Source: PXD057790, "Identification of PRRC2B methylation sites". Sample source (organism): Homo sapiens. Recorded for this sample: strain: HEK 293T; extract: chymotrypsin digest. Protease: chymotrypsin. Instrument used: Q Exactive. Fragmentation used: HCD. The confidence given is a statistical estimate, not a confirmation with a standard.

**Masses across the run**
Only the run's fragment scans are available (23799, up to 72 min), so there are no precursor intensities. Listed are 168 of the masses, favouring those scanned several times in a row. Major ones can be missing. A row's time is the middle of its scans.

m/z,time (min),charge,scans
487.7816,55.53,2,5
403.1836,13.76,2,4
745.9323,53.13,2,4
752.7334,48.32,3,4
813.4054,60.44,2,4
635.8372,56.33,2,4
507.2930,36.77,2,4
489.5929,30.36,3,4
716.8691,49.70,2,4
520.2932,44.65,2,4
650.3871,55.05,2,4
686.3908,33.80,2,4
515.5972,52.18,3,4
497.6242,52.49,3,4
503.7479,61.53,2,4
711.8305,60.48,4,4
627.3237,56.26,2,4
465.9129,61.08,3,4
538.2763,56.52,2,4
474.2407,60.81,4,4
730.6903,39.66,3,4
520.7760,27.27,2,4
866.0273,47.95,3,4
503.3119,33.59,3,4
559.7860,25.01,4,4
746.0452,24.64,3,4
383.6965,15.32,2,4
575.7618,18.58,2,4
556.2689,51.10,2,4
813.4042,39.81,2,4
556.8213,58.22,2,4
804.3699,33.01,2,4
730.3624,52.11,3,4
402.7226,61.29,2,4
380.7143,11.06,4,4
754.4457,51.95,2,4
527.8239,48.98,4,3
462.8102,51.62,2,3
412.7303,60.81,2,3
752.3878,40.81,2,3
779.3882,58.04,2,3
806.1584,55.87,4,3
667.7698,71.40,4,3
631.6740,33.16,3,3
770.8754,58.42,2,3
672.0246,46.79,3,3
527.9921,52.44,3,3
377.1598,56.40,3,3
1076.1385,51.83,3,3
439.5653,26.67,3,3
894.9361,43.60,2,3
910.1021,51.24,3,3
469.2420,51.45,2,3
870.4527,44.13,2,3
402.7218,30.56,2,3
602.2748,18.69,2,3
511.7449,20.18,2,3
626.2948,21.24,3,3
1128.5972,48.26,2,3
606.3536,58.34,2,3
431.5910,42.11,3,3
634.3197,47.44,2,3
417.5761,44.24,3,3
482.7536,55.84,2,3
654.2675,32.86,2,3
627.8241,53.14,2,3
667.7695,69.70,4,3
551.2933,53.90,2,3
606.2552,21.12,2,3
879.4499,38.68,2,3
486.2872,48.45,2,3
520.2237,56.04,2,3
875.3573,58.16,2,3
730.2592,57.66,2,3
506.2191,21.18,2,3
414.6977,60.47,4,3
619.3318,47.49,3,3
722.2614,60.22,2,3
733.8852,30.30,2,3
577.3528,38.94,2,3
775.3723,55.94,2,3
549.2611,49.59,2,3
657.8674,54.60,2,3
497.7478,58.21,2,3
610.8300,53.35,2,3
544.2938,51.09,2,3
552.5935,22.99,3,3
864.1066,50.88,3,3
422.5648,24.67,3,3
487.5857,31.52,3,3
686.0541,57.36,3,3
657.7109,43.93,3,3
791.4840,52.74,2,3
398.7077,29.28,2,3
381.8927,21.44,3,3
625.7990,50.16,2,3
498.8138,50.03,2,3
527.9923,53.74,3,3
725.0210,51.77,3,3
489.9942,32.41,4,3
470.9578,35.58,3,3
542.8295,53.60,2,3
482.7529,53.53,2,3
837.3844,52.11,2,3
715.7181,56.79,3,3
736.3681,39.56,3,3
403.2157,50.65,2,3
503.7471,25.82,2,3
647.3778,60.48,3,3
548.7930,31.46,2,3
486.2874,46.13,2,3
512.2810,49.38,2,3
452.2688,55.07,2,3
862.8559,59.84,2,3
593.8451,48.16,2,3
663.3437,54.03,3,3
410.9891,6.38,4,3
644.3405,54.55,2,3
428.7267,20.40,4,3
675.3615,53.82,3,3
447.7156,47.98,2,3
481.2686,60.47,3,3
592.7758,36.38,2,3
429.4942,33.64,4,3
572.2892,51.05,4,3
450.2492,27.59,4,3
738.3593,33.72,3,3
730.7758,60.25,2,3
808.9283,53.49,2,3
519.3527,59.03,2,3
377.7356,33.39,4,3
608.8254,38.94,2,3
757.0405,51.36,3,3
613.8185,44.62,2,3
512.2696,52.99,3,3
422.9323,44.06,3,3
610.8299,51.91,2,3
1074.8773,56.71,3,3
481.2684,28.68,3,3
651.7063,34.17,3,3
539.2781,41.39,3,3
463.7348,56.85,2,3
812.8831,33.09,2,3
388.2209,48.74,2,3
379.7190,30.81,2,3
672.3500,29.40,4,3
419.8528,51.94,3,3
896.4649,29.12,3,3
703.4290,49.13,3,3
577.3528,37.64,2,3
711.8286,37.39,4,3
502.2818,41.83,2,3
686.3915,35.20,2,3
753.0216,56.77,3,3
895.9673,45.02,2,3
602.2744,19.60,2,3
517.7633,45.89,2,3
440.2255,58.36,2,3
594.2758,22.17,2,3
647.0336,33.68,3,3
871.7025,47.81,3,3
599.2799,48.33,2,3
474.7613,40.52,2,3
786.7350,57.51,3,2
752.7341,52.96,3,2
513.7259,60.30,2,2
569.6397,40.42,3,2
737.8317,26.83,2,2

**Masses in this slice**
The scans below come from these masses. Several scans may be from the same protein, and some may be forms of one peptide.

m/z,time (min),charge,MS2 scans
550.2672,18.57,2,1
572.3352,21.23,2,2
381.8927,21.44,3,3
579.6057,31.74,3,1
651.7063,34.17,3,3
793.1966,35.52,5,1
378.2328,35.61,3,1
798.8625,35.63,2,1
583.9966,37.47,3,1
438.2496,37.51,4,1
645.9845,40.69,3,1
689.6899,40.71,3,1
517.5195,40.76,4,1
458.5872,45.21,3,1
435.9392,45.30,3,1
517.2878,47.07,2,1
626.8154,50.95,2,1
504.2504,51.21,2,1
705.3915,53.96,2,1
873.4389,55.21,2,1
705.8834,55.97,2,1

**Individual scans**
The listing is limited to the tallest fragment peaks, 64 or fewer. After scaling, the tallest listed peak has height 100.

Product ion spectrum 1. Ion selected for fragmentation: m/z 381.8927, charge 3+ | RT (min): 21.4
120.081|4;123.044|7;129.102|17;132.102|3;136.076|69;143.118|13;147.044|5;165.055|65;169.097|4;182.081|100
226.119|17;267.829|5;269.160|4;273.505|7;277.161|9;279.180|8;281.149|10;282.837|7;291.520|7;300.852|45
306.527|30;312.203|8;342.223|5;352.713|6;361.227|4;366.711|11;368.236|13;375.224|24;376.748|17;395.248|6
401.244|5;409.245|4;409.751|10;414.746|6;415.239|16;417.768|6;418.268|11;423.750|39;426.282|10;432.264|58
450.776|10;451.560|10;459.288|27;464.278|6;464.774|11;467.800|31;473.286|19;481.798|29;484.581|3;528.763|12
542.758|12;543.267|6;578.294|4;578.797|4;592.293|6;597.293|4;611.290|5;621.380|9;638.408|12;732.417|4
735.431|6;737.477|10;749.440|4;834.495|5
Peaks accounted for:
* 182.08 = y1 +Y
* 281.15 = y2 +V
* 342.22 = b3 +KGR
* 638.41 = b6 +PKA
* 368.24 = b7++ +P
* 432.26 = b8++ +Q
* 481.80 = b9++ +V
* 169.10 = b2-NH3
* 621.38 = b6-NH3
* 423.75 = b8-NH3++
* 473.29 = b9-NH3++
* 136.08 = imm. Y
Proposed peptides: {"KGRPKAPQVY": "99%"}

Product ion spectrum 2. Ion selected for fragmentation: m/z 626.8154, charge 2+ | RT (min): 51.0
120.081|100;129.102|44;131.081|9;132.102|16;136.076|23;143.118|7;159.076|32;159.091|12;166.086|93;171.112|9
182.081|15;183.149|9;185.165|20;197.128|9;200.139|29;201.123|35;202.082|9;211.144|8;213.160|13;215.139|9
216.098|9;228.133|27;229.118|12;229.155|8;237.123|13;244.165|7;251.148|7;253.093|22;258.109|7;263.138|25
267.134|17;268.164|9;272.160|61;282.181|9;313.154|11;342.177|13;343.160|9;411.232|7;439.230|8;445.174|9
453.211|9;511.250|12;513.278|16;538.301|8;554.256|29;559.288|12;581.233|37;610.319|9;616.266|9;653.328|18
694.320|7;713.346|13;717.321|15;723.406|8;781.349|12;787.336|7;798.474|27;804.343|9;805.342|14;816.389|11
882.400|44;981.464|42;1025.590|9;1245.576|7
Peaks accounted for:
* 166.09 = y1 +F
* 581.23 = y4 +HDY
* 694.32 = y5 +L
* 781.35 = y6 +S
* 882.40 = y7 +T
* 981.46 = y8 +V
* 159.08 = b2 +TG
* 272.16 = b3 +I
* 131.08 = a2
* 244.17 = a3
* 439.23 = int. TSLH
* 453.21 = int. SLHD
* 120.08 = imm. F
* 136.08 = imm. Y
Proposed peptides: {"TGIVTSLHDYF": "99%"}
From: Cell cycle and apoptosis regulator protein 2 (CCAR2, Q8N163)

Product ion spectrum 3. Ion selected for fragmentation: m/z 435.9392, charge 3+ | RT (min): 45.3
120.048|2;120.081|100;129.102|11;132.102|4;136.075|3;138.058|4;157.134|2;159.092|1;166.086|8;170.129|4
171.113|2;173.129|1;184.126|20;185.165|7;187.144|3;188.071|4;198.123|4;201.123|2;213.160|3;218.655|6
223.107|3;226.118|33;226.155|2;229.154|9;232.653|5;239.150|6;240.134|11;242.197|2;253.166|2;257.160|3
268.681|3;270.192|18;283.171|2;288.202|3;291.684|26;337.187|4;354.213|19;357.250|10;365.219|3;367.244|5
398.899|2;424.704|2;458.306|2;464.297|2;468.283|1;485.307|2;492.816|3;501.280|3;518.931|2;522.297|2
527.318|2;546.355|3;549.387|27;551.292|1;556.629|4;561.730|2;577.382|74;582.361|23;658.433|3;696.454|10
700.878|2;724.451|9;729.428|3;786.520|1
Peaks accounted for:
* 132.10 = y1 +L
* 229.15 = y2 +P
* 357.25 = y3 +K
* 485.31 = y4 +Q
* 582.36 = y5 +P
* 291.68 = y5++
* 729.43 = y6 +F
* 365.22 = y6++
* 270.19 = b2 +RI
* 367.24 = b3 +P
* 184.13 = b3++
* 464.30 = b4 +P
* 232.65 = b4++
* 577.38 = b5 +L
* 724.45 = b6 +F
* 468.28 = y4-NH3
* 283.17 = y5-NH3++
* 253.17 = b2-NH3
* 354.21 = b6-NH3++
* 242.20 = a2
* 549.39 = a5
* 696.45 = a6
* 198.12 = int. PQ-CO
* 226.12 = int. PQ
* 226.16 = int. KP
* 257.16 = int. QK
* 501.28 = int. FPQK
* 120.08 = imm. F
Proposed peptides: {"RIPPLFPQKPL": "99%"}
From: Cell cycle and apoptosis regulator protein 2 (CCAR2, Q8N163)

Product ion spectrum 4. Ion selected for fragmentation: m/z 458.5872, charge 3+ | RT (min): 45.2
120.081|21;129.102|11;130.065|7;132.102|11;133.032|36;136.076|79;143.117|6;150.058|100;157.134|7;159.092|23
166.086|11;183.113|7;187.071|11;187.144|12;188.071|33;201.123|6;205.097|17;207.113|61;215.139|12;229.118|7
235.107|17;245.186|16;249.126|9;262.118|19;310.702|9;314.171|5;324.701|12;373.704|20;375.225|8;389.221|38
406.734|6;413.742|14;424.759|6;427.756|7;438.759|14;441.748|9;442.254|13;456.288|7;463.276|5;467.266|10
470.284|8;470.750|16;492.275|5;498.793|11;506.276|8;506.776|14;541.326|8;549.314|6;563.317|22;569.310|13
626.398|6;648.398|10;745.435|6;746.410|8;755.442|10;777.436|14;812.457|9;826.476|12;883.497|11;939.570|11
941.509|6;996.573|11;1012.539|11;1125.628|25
Peaks accounted for:
* 150.06 = y1 +M
* 249.13 = y2 +V
* 626.40 = b5
* 755.44 = b6 +E
* 826.48 = b7 +A
* 413.74 = b7++
* 939.57 = b8 +L
* 470.28 = b8++
* 996.57 = b9 +G
* 498.79 = b9++
* 1125.63 = b10 +E
* 563.32 = b10++
* 314.17 = int. LEA
Proposed peptides: {"KREVLEALGEVM": "99%"}
From: ATP-binding cassette sub-family F member 1 (ABCF1, Q8NE71)

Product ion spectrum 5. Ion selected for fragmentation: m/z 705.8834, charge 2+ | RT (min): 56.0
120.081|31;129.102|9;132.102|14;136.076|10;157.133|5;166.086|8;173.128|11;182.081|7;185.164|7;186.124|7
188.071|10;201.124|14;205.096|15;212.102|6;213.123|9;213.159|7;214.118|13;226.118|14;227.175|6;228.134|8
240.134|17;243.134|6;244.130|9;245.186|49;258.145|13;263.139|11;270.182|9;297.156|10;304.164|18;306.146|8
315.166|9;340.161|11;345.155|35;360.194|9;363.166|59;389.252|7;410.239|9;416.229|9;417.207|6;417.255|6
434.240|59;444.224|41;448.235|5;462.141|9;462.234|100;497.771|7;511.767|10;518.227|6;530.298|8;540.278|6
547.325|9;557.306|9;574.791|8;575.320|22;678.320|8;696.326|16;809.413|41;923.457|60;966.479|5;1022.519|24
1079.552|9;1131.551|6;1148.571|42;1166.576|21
Peaks accounted for:
* 132.10 = y1 +L
* 245.19 = y2 +L
* 696.33 = b7
* 809.41 = b8 +I
* 923.46 = b9 +N
* 462.23 = b9++
* 1022.52 = b10 +V
* 511.77 = b10++
* 1079.55 = b11 +G
* 540.28 = b11++
* 1166.58 = b12 +S
* 227.18 = y2-H2O
* 678.32 = b7-H2O
* 340.16 = b7-NH3++
* 1148.57 = b12-H2O
* 574.79 = b12-H2O++
* 226.12 = int. VGS-H2O
* 240.13 = int. GSL-H2O
* 244.13 = int. VGS
* 258.15 = int. GSL
Proposed peptides: {"VSHN[Deamidated]GSLINVGSLL": "85%"}
From: Cell cycle and apoptosis regulator protein 2 (CCAR2, Q8N163)

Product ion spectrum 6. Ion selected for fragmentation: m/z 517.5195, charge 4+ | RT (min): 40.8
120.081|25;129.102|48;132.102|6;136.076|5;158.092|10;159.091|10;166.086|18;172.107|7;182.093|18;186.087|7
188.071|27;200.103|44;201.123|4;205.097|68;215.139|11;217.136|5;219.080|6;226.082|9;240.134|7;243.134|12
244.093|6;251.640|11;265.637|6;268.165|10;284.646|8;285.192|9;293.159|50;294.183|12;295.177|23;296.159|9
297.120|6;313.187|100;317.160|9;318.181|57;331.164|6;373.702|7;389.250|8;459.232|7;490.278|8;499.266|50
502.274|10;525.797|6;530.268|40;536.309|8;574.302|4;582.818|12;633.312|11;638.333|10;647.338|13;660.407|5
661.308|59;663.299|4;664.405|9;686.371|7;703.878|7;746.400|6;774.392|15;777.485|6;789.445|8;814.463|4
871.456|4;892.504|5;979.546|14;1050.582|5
Peaks accounted for:
* 166.09 = y1 +F
* 294.18 = y2 +K
* 536.31 = y4 +LE
* 664.41 = y5 +K
* 777.49 = y6 +I
* 389.25 = y6++
* 892.50 = y7 +D
* 979.55 = y8 +S
* 490.28 = y8++
* 1050.58 = y9 +A
* 525.80 = y9++
* 582.82 = y10++ +N
* 647.34 = y11++ +E
* 703.88 = y12++ +L
* 459.23 = b4
* 530.27 = b5 +A
* 265.64 = b5++
* 661.31 = b6 +M
* 774.39 = b7 +L
* 574.30 = y10-NH3++
* 638.33 = y11-H2O++
* 502.27 = a5
* 633.31 = a6
* 746.40 = a7
* 120.08 = imm. F
Proposed peptides: {"SSRQAMLENASDIKLEKF": "99%"}
From: ATP-binding cassette sub-family F member 1 (ABCF1, Q8NE71)

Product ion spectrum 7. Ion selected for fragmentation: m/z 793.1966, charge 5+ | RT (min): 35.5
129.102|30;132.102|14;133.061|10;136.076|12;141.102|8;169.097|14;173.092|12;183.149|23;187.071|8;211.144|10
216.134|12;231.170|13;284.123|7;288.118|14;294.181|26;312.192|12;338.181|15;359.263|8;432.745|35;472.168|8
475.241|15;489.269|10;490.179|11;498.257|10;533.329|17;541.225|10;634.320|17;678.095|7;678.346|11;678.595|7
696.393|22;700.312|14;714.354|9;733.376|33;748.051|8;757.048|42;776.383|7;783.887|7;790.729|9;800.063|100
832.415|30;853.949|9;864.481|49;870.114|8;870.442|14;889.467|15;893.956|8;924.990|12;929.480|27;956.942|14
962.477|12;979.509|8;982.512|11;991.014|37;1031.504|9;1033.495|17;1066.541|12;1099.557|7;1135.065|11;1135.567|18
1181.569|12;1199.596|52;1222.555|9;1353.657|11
Peaks accounted for:
* 132.10 = y1 +L
* 231.17 = y2 +V
* 359.26 = y3 +K
* 533.33 = y5 +SS
* 696.39 = y6 +Y
* 864.48 = y8 +PA
* 432.75 = y8++
* 979.51 = y9 +D
* 1066.54 = y10 +S
* 1181.57 = y11 +D
* 1353.66 = y13 +TA
* 338.18 = b3 +SLH
* 475.24 = b4 +H
* 893.96 = b16++
* 929.48 = b17++ +A
* 1099.56 = b21++
* 733.38 = b21+++
* 1135.07 = b22++ +A
* 757.05 = b22+++
* 1199.60 = b23++ +E
* 800.06 = b23+++
* 832.42 = b24+++ +P
* 870.11 = b25+++ +I
* 962.48 = y9-NH3
* 141.10 = int. AP-CO
* 169.10 = int. AP
* 173.09 = int. TA
* 183.15 = int. PI-CO
* 187.07 = int. DA
* 211.14 = int. PI
* 216.13 = int. SK
* 284.12 = int. APD
* 288.12 = int. TAD
* 294.18 = int. PIT-H2O
* 312.19 = int. PIT
* 498.26 = int. PITAD
* 541.23 = int. PDAGAE
* 634.32 = int. PAYSSK
* 136.08 = imm. Y
* 870.44 = b25+++ M+1
* 1135.57 = b22++ M+1
Proposed peptides: {"SLHHPSRIQVSSEKEAAPDAGAEPITADSDPAYSSKVL with an M+1 precursor": "99%"}
From: Cell cycle and apoptosis regulator protein 2 (CCAR2, Q8N163)

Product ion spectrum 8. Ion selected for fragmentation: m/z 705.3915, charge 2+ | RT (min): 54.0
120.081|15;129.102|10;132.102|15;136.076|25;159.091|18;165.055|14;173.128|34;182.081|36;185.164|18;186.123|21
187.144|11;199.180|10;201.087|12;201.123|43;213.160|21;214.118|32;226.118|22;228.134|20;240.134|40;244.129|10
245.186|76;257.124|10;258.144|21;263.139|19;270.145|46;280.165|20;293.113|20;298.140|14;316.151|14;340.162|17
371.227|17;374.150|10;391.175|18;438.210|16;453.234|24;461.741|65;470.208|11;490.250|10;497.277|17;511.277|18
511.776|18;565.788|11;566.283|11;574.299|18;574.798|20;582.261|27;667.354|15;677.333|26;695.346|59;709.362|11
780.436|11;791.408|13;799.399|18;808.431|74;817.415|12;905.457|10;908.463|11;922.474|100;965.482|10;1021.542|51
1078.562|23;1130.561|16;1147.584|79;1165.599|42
Compared with scan 5, the neutral mass is about 0.98 Da lighter. The peaks in common include that scan's y1 and y2. Shifted by that mass, divided by the ion's charge: that scan's b7 to 695.35, b8 to 808.43, b9 to 922.47, b9++ to 461.74, b10 to 1021.54.
Peaks accounted for:
* 132.10 = y1 +L
* 245.19 = y2 +L
* 438.21 = b4
* 582.26 = b6 +GS
* 695.35 = b7 +L
* 808.43 = b8 +I
* 922.47 = b9 +N
* 461.74 = b9++
* 1021.54 = b10 +V
* 511.28 = b10++
* 1078.56 = b11 +G
* 1165.60 = b12 +S
* 371.23 = y4-H2O
* 677.33 = b7-H2O
* 791.41 = b8-NH3
* 1147.58 = b12-H2O
* 574.30 = b12-H2O++
* 667.35 = a7
* 780.44 = a8
* 173.13 = int. SL-CO
* 186.12 = int. NV-CO
* 201.12 = int. SL
* 214.12 = int. NV
* 226.12 = int. VGS-H2O
* 228.13 = int. IN
* 240.13 = int. GSL-H2O
* 244.13 = int. VGS
* 258.14 = int. GSL
* 511.78 = b10++ M+1
* 574.80 = b12-H2O++ M+1
Proposed peptides: {"VSHNGSLINVGSLL": "99%"}
From: Cell cycle and apoptosis regulator protein 2 (CCAR2, Q8N163)

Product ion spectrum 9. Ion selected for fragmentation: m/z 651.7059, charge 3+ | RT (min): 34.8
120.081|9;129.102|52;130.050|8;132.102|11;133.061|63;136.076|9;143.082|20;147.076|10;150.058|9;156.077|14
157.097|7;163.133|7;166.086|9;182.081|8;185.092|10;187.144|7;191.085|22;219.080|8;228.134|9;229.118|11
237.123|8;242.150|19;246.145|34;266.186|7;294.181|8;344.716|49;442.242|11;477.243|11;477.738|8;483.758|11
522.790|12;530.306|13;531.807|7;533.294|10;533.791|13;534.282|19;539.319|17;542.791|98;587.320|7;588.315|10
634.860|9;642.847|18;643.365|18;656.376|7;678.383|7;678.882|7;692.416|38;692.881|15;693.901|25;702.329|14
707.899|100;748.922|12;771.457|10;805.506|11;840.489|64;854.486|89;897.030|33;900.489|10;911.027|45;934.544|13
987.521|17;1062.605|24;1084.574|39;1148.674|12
Peaks accounted for: nothing assigned
Proposed peptides: no confident match

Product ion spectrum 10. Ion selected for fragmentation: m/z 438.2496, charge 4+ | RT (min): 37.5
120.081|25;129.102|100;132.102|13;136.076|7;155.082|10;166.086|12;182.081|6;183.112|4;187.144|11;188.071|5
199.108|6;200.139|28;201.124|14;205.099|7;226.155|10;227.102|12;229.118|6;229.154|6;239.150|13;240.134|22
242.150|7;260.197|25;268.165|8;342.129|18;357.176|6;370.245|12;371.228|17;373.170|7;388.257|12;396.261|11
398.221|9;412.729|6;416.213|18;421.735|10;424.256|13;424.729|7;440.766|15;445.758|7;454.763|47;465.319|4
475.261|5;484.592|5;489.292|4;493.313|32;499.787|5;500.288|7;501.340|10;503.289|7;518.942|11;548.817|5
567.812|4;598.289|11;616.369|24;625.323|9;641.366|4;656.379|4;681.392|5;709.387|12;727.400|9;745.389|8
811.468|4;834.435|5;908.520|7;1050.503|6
Peaks accounted for:
* 132.10 = y1 +L
* 260.20 = y2 +K
* 388.26 = y3 +Q
* 501.34 = y4 +L
* 616.37 = y5 +D
* 421.74 = y7++ +PE
* 200.14 = b2 +AK
* 416.21 = b4 +SE
* 641.37 = b6 +PK
* 398.22 = b8++ +PG
* 908.52 = b9 +L
* 454.76 = b9++
* 503.29 = b10++ +P
* 567.81 = b11++ +E
* 625.32 = b12++ +D
* 370.25 = y3-H2O
* 371.23 = y3-NH3
* 727.40 = y6-H2O
* 412.73 = y7-H2O++
* 183.11 = b2-NH3
* 445.76 = b9-H2O++
* 268.17 = int. PGL
* 342.13 = int. PED
* 357.18 = int. DLQ
* 396.26 = int. KPGL
* 493.31 = int. PKPGL
Proposed peptides: {"AKSEPKPGLPEDLQKL": "99%"}
From: Protein CMSS1 (CMSS1, Q9BQ75)

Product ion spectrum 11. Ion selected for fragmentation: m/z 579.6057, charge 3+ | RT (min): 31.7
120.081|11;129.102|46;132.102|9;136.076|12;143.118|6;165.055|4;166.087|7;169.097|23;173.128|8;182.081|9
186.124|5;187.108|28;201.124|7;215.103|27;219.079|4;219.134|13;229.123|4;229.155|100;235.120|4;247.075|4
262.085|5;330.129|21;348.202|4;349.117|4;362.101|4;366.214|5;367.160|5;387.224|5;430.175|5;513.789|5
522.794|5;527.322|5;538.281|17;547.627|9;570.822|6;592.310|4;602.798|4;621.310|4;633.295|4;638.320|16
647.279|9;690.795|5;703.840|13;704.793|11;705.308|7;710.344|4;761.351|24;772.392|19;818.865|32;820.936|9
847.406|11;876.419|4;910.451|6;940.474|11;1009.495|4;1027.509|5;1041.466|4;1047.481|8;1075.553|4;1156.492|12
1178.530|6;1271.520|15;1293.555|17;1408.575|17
Peaks accounted for:
* 132.10 = y1 +L
* 229.16 = y2 +P
* 366.21 = y3 +H
* 592.31 = y5 +PE
* 1075.55 = y9
* 538.28 = y9++
* 602.80 = y10++ +E
* 638.32 = y11++ +A
* 703.84 = y12++ +M
* 761.35 = y13++ +D
* 818.87 = y14++ +D
* 215.10 = b2 +VD
* 330.13 = b3 +D
* 348.20 = y3-H2O
* 187.11 = a2
* 219.08 = int. DM-CO
* 235.12 = int. HP
* 247.08 = int. DM
* 362.10 = int. DDM
* 710.34 = int. PRETPE
Proposed peptides: {"VDDMAEPRETPEHPL with an M+1 precursor": "99%"}
From: Cell cycle and apoptosis regulator protein 2 (CCAR2, Q8N163)

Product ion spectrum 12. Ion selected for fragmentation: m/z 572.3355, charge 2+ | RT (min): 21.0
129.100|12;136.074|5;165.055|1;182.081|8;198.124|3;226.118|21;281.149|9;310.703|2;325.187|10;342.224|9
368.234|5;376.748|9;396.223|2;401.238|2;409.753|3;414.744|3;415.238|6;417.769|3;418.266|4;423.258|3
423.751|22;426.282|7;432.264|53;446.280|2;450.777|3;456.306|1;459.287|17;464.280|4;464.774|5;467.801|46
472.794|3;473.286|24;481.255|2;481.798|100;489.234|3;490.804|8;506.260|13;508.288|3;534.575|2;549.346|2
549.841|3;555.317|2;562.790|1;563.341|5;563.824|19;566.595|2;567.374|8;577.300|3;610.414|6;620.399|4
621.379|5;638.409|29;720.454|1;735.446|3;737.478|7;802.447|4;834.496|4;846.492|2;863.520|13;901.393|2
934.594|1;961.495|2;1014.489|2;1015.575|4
Same neutral mass as scan 1, in a different charge state and at about the same time. Shared peaks include that scan's b3, b6, b7++, b8++, b9++, y1 and y2.
Peaks accounted for:
* 182.08 = y1 +Y
* 281.15 = y2 +V
* 506.26 = y4 +PQ
* 577.30 = y5 +A
* 802.45 = y7 +PK
* 1015.58 = y9 +GR
* 508.29 = y9++
* 342.22 = b3 +KGR
* 567.37 = b5 +PK
* 638.41 = b6 +A
* 368.23 = b7++ +P
* 863.52 = b8 +Q
* 432.26 = b8++
* 481.80 = b9++ +V
* 489.23 = y4-NH3
* 620.40 = b6-H2O
* 621.38 = b6-NH3
* 310.70 = b6-H2O++
* 846.49 = b8-NH3
* 423.26 = b8-H2O++
* 423.75 = b8-NH3++
* 472.79 = b9-H2O++
* 473.29 = b9-NH3++
* 610.41 = a6
* 563.82 = precursor-NH3++
* 198.12 = int. PQ-CO
* 226.12 = int. PQ
* 325.19 = int. PQV
* 396.22 = int. APQV
* 136.07 = imm. Y
Proposed peptides: {"KGRPKAPQVY": "99%"}

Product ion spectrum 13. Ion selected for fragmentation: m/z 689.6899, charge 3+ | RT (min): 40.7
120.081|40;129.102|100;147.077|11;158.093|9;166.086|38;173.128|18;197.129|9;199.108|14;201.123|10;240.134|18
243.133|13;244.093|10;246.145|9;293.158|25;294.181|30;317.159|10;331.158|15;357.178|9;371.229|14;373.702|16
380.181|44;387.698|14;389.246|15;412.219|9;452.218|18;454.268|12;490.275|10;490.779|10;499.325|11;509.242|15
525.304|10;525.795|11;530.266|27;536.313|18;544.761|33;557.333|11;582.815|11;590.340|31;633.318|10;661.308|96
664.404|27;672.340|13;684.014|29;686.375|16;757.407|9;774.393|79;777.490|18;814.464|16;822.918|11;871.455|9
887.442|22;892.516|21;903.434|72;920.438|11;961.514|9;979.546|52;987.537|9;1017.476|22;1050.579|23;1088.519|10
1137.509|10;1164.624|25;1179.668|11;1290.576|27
The same neutral mass as scan 6, in a different charge state and at about the same time. Recurring here: scan 6's y6, y6++, y7, y8, y8++, y9, y9++ and y10++.
Peaks accounted for:
* 166.09 = y1 +F
* 294.18 = y2 +K
* 536.31 = y4 +LE
* 664.40 = y5 +K
* 777.49 = y6 +I
* 389.25 = y6++
* 892.52 = y7 +D
* 979.55 = y8 +S
* 490.28 = y8++
* 1050.58 = y9 +A
* 525.80 = y9++
* 1164.62 = y10 +N
* 582.82 = y10++
* 530.27 = b5
* 661.31 = b6 +M
* 331.16 = b6++
* 774.39 = b7 +L
* 387.70 = b7++
* 903.43 = b8 +E
* 452.22 = b8++
* 1017.48 = b9 +N
* 509.24 = b9++
* 1088.52 = b10 +A
* 544.76 = b10++
* 1290.58 = b12 +SD
* 822.92 = b15++ +IKL
* 887.44 = b16++ +E
* 147.08 = a2
* 684.01 = precursor-NH3+++
* 243.13 = int. LE
* 244.09 = int. EN
* 357.18 = int. LEN
* 371.23 = int. KLE
* 499.33 = int. KLEK
* 120.08 = imm. F
* 490.78 = y8++ M+1
Proposed peptides: {"SSRQAMLENASDIKLEKF": "99%"}
From: ATP-binding cassette sub-family F member 1 (ABCF1, Q8NE71)

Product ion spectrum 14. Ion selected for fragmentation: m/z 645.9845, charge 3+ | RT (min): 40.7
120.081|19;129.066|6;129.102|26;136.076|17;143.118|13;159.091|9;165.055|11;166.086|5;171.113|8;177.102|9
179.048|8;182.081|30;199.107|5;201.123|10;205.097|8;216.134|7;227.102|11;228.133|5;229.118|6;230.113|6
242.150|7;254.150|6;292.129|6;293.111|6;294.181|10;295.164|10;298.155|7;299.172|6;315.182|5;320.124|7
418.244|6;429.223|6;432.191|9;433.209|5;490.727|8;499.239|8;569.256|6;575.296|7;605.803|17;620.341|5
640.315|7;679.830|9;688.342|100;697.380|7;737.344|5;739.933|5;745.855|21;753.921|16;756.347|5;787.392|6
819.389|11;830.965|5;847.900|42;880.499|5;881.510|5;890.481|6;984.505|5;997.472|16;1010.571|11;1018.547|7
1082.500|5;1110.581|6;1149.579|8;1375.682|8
Peaks accounted for:
* 166.09 = y1 +F
* 294.18 = y2 +K
* 620.34 = y5 +PTQ
* 890.48 = y7 +NR
* 1018.55 = y8 +Q
* 1149.58 = y9 +M
* 575.30 = y9++
* 1375.68 = y11 +PE
* 688.34 = y11++
* 745.86 = y12++ +D
* 819.39 = y13++ +F
* 847.90 = y14++ +G
* 129.07 = b2 +AG
* 242.15 = b3 +L
* 299.17 = b4 +G
* 679.83 = y11-NH3++
* 737.34 = y12-NH3++
* 143.12 = int. GL-CO
* 171.11 = int. GL
* 177.10 = int. GF-CO
* 199.11 = int. PT
* 205.10 = int. GF
* 227.10 = int. PE
* 228.13 = int. GLG
* 230.11 = int. TQ
* 320.12 = int. GFD
* 433.21 = int. LGFD
* 756.35 = int. PEMQNR
* 120.08 = imm. F
Proposed peptides: {"AGLGFDPEMQNRPTQKF": "99%"}
From: ATP-binding cassette sub-family F member 1 (ABCF1, Q8NE71)

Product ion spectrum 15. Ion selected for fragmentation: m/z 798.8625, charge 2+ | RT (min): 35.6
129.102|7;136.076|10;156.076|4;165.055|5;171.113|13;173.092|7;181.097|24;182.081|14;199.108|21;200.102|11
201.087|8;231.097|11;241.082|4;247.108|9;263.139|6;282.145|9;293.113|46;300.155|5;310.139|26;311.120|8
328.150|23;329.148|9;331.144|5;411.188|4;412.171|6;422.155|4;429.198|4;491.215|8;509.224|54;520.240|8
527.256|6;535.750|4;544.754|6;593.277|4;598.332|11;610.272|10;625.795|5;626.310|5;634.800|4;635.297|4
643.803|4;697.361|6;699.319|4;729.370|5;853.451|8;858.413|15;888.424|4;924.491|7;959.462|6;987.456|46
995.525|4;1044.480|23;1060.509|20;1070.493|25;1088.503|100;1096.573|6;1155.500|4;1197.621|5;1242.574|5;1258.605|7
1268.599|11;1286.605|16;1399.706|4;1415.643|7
Peaks accounted for:
* 182.08 = y1 +Y
* 311.12 = y2 +E
* 412.17 = y3 +T
* 509.22 = y4 +P
* 610.27 = y5 +T
* 1155.50 = y9
* 634.80 = y10++ +L
* 201.09 = b2 +AE
* 329.15 = b3 +Q
* 598.33 = b5 +LR
* 729.37 = b6 +M
* 858.41 = b7 +E
* 987.46 = b8 +E
* 1088.50 = b9 +T
* 544.75 = b9++
* 593.28 = b10++ +P
* 1286.61 = b11 +T
* 643.80 = b11++
* 1415.64 = b12 +E
* 293.11 = y2-H2O
* 491.22 = y4-H2O
* 625.80 = y10-H2O++
* 1070.49 = b9-H2O
* 535.75 = b9-H2O++
* 635.30 = b11-NH3++
* 699.32 = b12-H2O++
* 173.09 = a2
* 959.46 = a8
* 1060.51 = a9
* 1258.61 = a11
* 171.11 = int. TP-CO
* 181.10 = int. TP-H2O
* 199.11 = int. TP
* 231.10 = int. ET
* 282.15 = int. TPT-H2O
* 300.16 = int. TPT
* 310.14 = int. ETP-H2O
* 328.15 = int. ETP
* 429.20 = int. ETPT
* 136.08 = imm. Y
Proposed peptides: {"AEQLRMEETPTEY": "99%"}
From: ATP-binding cassette sub-family F member 1 (ABCF1, Q8NE71)

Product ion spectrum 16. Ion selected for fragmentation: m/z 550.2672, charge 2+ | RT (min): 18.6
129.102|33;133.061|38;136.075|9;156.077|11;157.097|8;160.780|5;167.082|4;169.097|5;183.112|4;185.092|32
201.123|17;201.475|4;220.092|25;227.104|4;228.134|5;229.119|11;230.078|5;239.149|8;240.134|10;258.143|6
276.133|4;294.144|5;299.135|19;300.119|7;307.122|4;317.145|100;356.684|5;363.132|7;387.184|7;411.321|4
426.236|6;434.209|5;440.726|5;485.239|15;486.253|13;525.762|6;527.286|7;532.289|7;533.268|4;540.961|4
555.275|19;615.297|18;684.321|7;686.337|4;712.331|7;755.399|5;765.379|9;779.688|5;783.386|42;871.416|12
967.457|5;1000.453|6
Peaks accounted for:
* 133.06 = y1 +N
* 220.09 = y2 +S
* 317.15 = y3 +P
* 485.24 = y5 +PA
* 871.42 = y8 +KEE
* 1000.45 = y9 +E
* 229.12 = b2 +VE
* 486.25 = b4 +KE
* 615.30 = b5 +E
* 356.68 = b6++ +P
* 783.39 = b7 +A
* 440.73 = b8++ +P
* 967.46 = b9 +S
* 299.14 = y3-H2O
* 300.12 = y3-NH3
* 765.38 = b7-H2O
* 201.12 = a2
* 157.10 = int. PS-CO
* 167.08 = int. PS-H2O
* 169.10 = int. PA
* 185.09 = int. PS
* 227.10 = int. EP
* 240.13 = int. EK-H2O
* 258.14 = int. EK
* 387.18 = int. EKE
Proposed peptides: {"VEKEEPAPSN": "99%"}
From: Cell cycle and apoptosis regulator protein 2 (CCAR2, Q8N163)

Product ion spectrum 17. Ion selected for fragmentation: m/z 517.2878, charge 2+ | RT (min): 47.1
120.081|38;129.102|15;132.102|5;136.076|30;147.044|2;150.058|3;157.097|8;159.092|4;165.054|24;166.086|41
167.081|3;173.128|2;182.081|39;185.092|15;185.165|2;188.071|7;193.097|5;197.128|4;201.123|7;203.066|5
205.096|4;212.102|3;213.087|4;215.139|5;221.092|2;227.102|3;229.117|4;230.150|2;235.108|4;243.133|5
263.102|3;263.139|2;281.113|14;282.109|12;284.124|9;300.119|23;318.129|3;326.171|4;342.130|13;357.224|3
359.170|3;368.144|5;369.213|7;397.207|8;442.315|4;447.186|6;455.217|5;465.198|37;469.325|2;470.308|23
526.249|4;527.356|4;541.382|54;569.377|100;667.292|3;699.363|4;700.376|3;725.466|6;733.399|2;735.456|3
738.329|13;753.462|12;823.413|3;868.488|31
Peaks accounted for:
* 166.09 = y1 +F
* 281.11 = y2 +D
* 368.14 = y3 +S
* 465.20 = y4 +P
* 357.22 = b3 +RSL
* 470.31 = b4 +L
* 569.38 = b5 +V
* 753.46 = b7 +PS
* 868.49 = b8 +D
* 263.10 = y2-H2O
* 447.19 = y4-H2O
* 735.46 = b7-H2O
* 442.32 = a4
* 541.38 = a5
* 725.47 = a7
* 157.10 = int. PS-CO
* 167.08 = int. PS-H2O
* 173.13 = int. SL-CO
* 185.09 = int. PS
* 197.13 = int. VP
* 201.12 = int. SL
* 203.07 = int. SD
* 282.11 = int. PSD-H2O
* 300.12 = int. PSD
* 120.08 = imm. F
Proposed peptides: {"RSLLVPSDF": "99%"}
From: Cell cycle and apoptosis regulator protein 2 (CCAR2, Q8N163)

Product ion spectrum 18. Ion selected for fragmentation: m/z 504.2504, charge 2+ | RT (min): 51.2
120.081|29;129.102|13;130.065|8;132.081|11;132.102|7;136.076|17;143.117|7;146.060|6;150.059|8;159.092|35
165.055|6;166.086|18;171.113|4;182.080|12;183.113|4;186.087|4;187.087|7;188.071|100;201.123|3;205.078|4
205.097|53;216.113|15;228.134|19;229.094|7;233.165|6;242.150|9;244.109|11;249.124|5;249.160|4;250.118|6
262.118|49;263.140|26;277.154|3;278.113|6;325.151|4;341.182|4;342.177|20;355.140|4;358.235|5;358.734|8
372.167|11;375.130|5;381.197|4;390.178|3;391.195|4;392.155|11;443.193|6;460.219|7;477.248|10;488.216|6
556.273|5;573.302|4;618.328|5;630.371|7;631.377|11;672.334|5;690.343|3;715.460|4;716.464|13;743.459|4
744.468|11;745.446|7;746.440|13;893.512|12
Peaks accounted for:
* 205.10 = y1 +W
* 262.12 = y2 +G
* 390.18 = y3 +Q
* 228.13 = b2 +LN
* 342.18 = b3 +N
* 618.33 = b5 +YL
* 187.09 = y1-H2O
* 244.11 = y2-H2O
* 372.17 = y3-H2O
* 325.15 = b3-NH3
* 488.22 = b4-NH3
* 391.20 = int. NYL
* 392.16 = int. NNY
* 136.08 = imm. Y
* 159.09 = imm. W
Proposed peptides: {"LNNYLQGW": "90%"}
From: ATP-binding cassette sub-family F member 1 (ABCF1, Q8NE71)

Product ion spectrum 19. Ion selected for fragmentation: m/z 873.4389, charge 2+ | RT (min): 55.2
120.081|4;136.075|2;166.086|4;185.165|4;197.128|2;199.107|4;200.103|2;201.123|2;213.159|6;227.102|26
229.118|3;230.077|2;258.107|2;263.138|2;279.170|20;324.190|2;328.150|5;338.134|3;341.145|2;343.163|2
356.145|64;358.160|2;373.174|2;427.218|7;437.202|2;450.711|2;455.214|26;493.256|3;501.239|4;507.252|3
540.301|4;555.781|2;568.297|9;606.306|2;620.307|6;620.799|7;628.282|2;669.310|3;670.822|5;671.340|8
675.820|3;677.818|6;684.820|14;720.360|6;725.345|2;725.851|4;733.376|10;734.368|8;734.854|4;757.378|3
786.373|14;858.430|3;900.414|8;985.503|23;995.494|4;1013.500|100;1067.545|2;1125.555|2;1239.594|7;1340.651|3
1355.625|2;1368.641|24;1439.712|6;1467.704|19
Peaks accounted for:
* 166.09 = y1 +F
* 279.17 = y2 +L
* 733.38 = y6
* 501.24 = b4
* 671.34 = b6 +GL
* 786.37 = b7 +D
* 900.41 = b9 +GG
* 450.71 = b9++
* 1013.50 = b10 +L
* 507.25 = b10++
* 555.78 = b11++ +P
* 1239.59 = b12 +E
* 620.31 = b12++
* 1368.64 = b13 +E
* 684.82 = b13++
* 1467.70 = b14 +V
* 995.49 = b10-H2O
* 675.82 = b13-H2O++
* 725.35 = b14-H2O++
* 725.85 = b14-NH3++
* 985.50 = a10
* 1439.71 = a14
* 185.17 = int. VL-CO
* 199.11 = int. PE-CO
* 201.12 = int. LD-CO
* 213.16 = int. VL
* 227.10 = int. PE
* 229.12 = int. LD
* 230.08 = int. DGG
* 258.11 = int. QE
* 338.13 = int. PEE-H2O
* 343.16 = int. GLDG
* 356.15 = int. PEE
* 358.16 = int. EEV
* 455.21 = int. PEEV
* 568.30 = int. PEEVL
* 120.08 = imm. F
Proposed peptides: {"SRQEGLDGGLPEEVLF": "99%"}
From: Cell cycle and apoptosis regulator protein 2 (CCAR2, Q8N163)

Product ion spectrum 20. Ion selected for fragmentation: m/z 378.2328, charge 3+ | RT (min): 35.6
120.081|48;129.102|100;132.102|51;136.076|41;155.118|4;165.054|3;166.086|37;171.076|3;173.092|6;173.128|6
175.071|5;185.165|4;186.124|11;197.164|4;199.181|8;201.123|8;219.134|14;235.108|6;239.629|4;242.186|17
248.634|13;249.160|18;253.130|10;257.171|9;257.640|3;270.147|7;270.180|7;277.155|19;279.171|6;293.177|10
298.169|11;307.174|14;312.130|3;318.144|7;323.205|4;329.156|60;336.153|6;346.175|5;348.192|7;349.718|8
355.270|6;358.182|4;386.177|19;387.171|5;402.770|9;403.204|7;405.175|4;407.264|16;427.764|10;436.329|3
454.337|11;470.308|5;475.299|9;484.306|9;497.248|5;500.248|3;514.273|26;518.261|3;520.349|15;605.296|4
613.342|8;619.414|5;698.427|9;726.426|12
Peaks accounted for:
* 166.09 = y1 +F
* 279.17 = y2 +L
* 407.26 = y3 +K
* 520.35 = y4 +I
* 619.41 = y5 +V
* 402.77 = y7++ +GK
* 329.16 = b3 +RGD
* 386.18 = b4 +G
* 514.27 = b5 +K
* 257.64 = b5++
* 613.34 = b6 +V
* 307.17 = b6++
* 726.43 = b7 +I
* 427.76 = b8++ +K
* 484.31 = b9++ +L
* 312.13 = b3-NH3
* 497.25 = b5-NH3
* 248.63 = b5-H2O++
* 298.17 = b6-H2O++
* 475.30 = b9-H2O++
* 358.18 = a4
* 698.43 = a7
* 186.12 = int. GK
* 242.19 = int. IK
* 355.27 = int. IKL
* 454.34 = int. VIKL
* 120.08 = imm. F
Proposed peptides: {"RGDGKVIKLF": "99%"}
From: Protein CMSS1 (CMSS1, Q9BQ75)

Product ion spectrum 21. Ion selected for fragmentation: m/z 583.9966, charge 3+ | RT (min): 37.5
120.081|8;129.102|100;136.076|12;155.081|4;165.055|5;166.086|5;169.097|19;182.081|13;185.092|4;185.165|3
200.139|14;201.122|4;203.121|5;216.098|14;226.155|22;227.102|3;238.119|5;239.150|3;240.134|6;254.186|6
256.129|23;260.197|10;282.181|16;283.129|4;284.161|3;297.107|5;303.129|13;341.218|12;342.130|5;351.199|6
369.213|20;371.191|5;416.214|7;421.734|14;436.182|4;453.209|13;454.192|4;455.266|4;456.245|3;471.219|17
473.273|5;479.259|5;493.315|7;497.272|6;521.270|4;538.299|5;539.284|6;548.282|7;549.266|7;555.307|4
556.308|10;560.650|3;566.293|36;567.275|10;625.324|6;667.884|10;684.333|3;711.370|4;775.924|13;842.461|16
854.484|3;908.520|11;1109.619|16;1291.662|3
Same neutral mass as scan 10, in a different charge state and at about the same time. Shared peaks include that scan's b2, b4, b9, b12++, y2 and y7++.
Peaks accounted for:
* 260.20 = y2 +KL
* 842.46 = y7
* 421.73 = y7++
* 1109.62 = y10 +PGL
* 555.31 = y10++
* 667.88 = y12++ +PK
* 775.92 = y14++ +SE
* 200.14 = b2 +AK
* 416.21 = b4 +SE
* 908.52 = b9
* 625.32 = b12++ +PED
Proposed peptides: {"AKSEPKPGLPEDLQKL": "90%"}
From: Protein CMSS1 (CMSS1, Q9BQ75)

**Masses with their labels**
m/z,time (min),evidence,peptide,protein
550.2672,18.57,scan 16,VEKEEPAPSN,CCAR2
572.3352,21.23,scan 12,KGRPKAPQVY,-
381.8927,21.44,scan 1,KGRPKAPQVY,-
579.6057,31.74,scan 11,VDDMAEPRETPEHPL with an M+1 precursor,CCAR2
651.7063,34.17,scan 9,unknown,-
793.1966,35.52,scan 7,SLHHPSRIQVSSEKEAAPDAGAEPITADSDPAYSSKVL with an M+1 precursor,CCAR2
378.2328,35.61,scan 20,RGDGKVIKLF,CMSS1
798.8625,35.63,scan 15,AEQLRMEETPTEY,ABCF1
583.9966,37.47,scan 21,AKSEPKPGLPEDLQKL,CMSS1
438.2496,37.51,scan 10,AKSEPKPGLPEDLQKL,CMSS1
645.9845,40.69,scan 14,AGLGFDPEMQNRPTQKF,ABCF1
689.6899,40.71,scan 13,SSRQAMLENASDIKLEKF,ABCF1
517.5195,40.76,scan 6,SSRQAMLENASDIKLEKF,ABCF1
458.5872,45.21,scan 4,KREVLEALGEVM,ABCF1
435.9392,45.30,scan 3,RIPPLFPQKPL,CCAR2
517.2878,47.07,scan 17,RSLLVPSDF,CCAR2
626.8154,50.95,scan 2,TGIVTSLHDYF,CCAR2
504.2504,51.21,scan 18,LNNYLQGW,ABCF1
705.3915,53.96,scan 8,VSHNGSLINVGSLL,CCAR2
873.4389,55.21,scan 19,SRQEGLDGGLPEEVLF,CCAR2
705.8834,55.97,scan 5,VSHN[Deamidated]GSLINVGSLL,CCAR2

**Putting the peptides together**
- Scans 2, 3, 5, 7, 8, 11, 16, 17 and 19: 8 peptides of Cell cycle and apoptosis regulator protein 2 (CCAR2, Q8N163). These scans cover residues 59-69, 154-164, 248-256, 274-311, 329-343, 762-777, 803-816 and 914-923 of its 923 residues.
- Scans 4, 6, 13, 14, 15 and 18: 5 peptides of ATP-binding cassette sub-family F member 1 (ABCF1, Q8NE71). These scans cover residues 292-309, 436-452, 490-497, 698-710 and 828-839 of its 845 residues.
- Scans 10, 20 and 21: 2 peptides of Protein CMSS1 (CMSS1, Q9BQ75). These scans cover residues 83-98 and 179-188 of its 279 residues.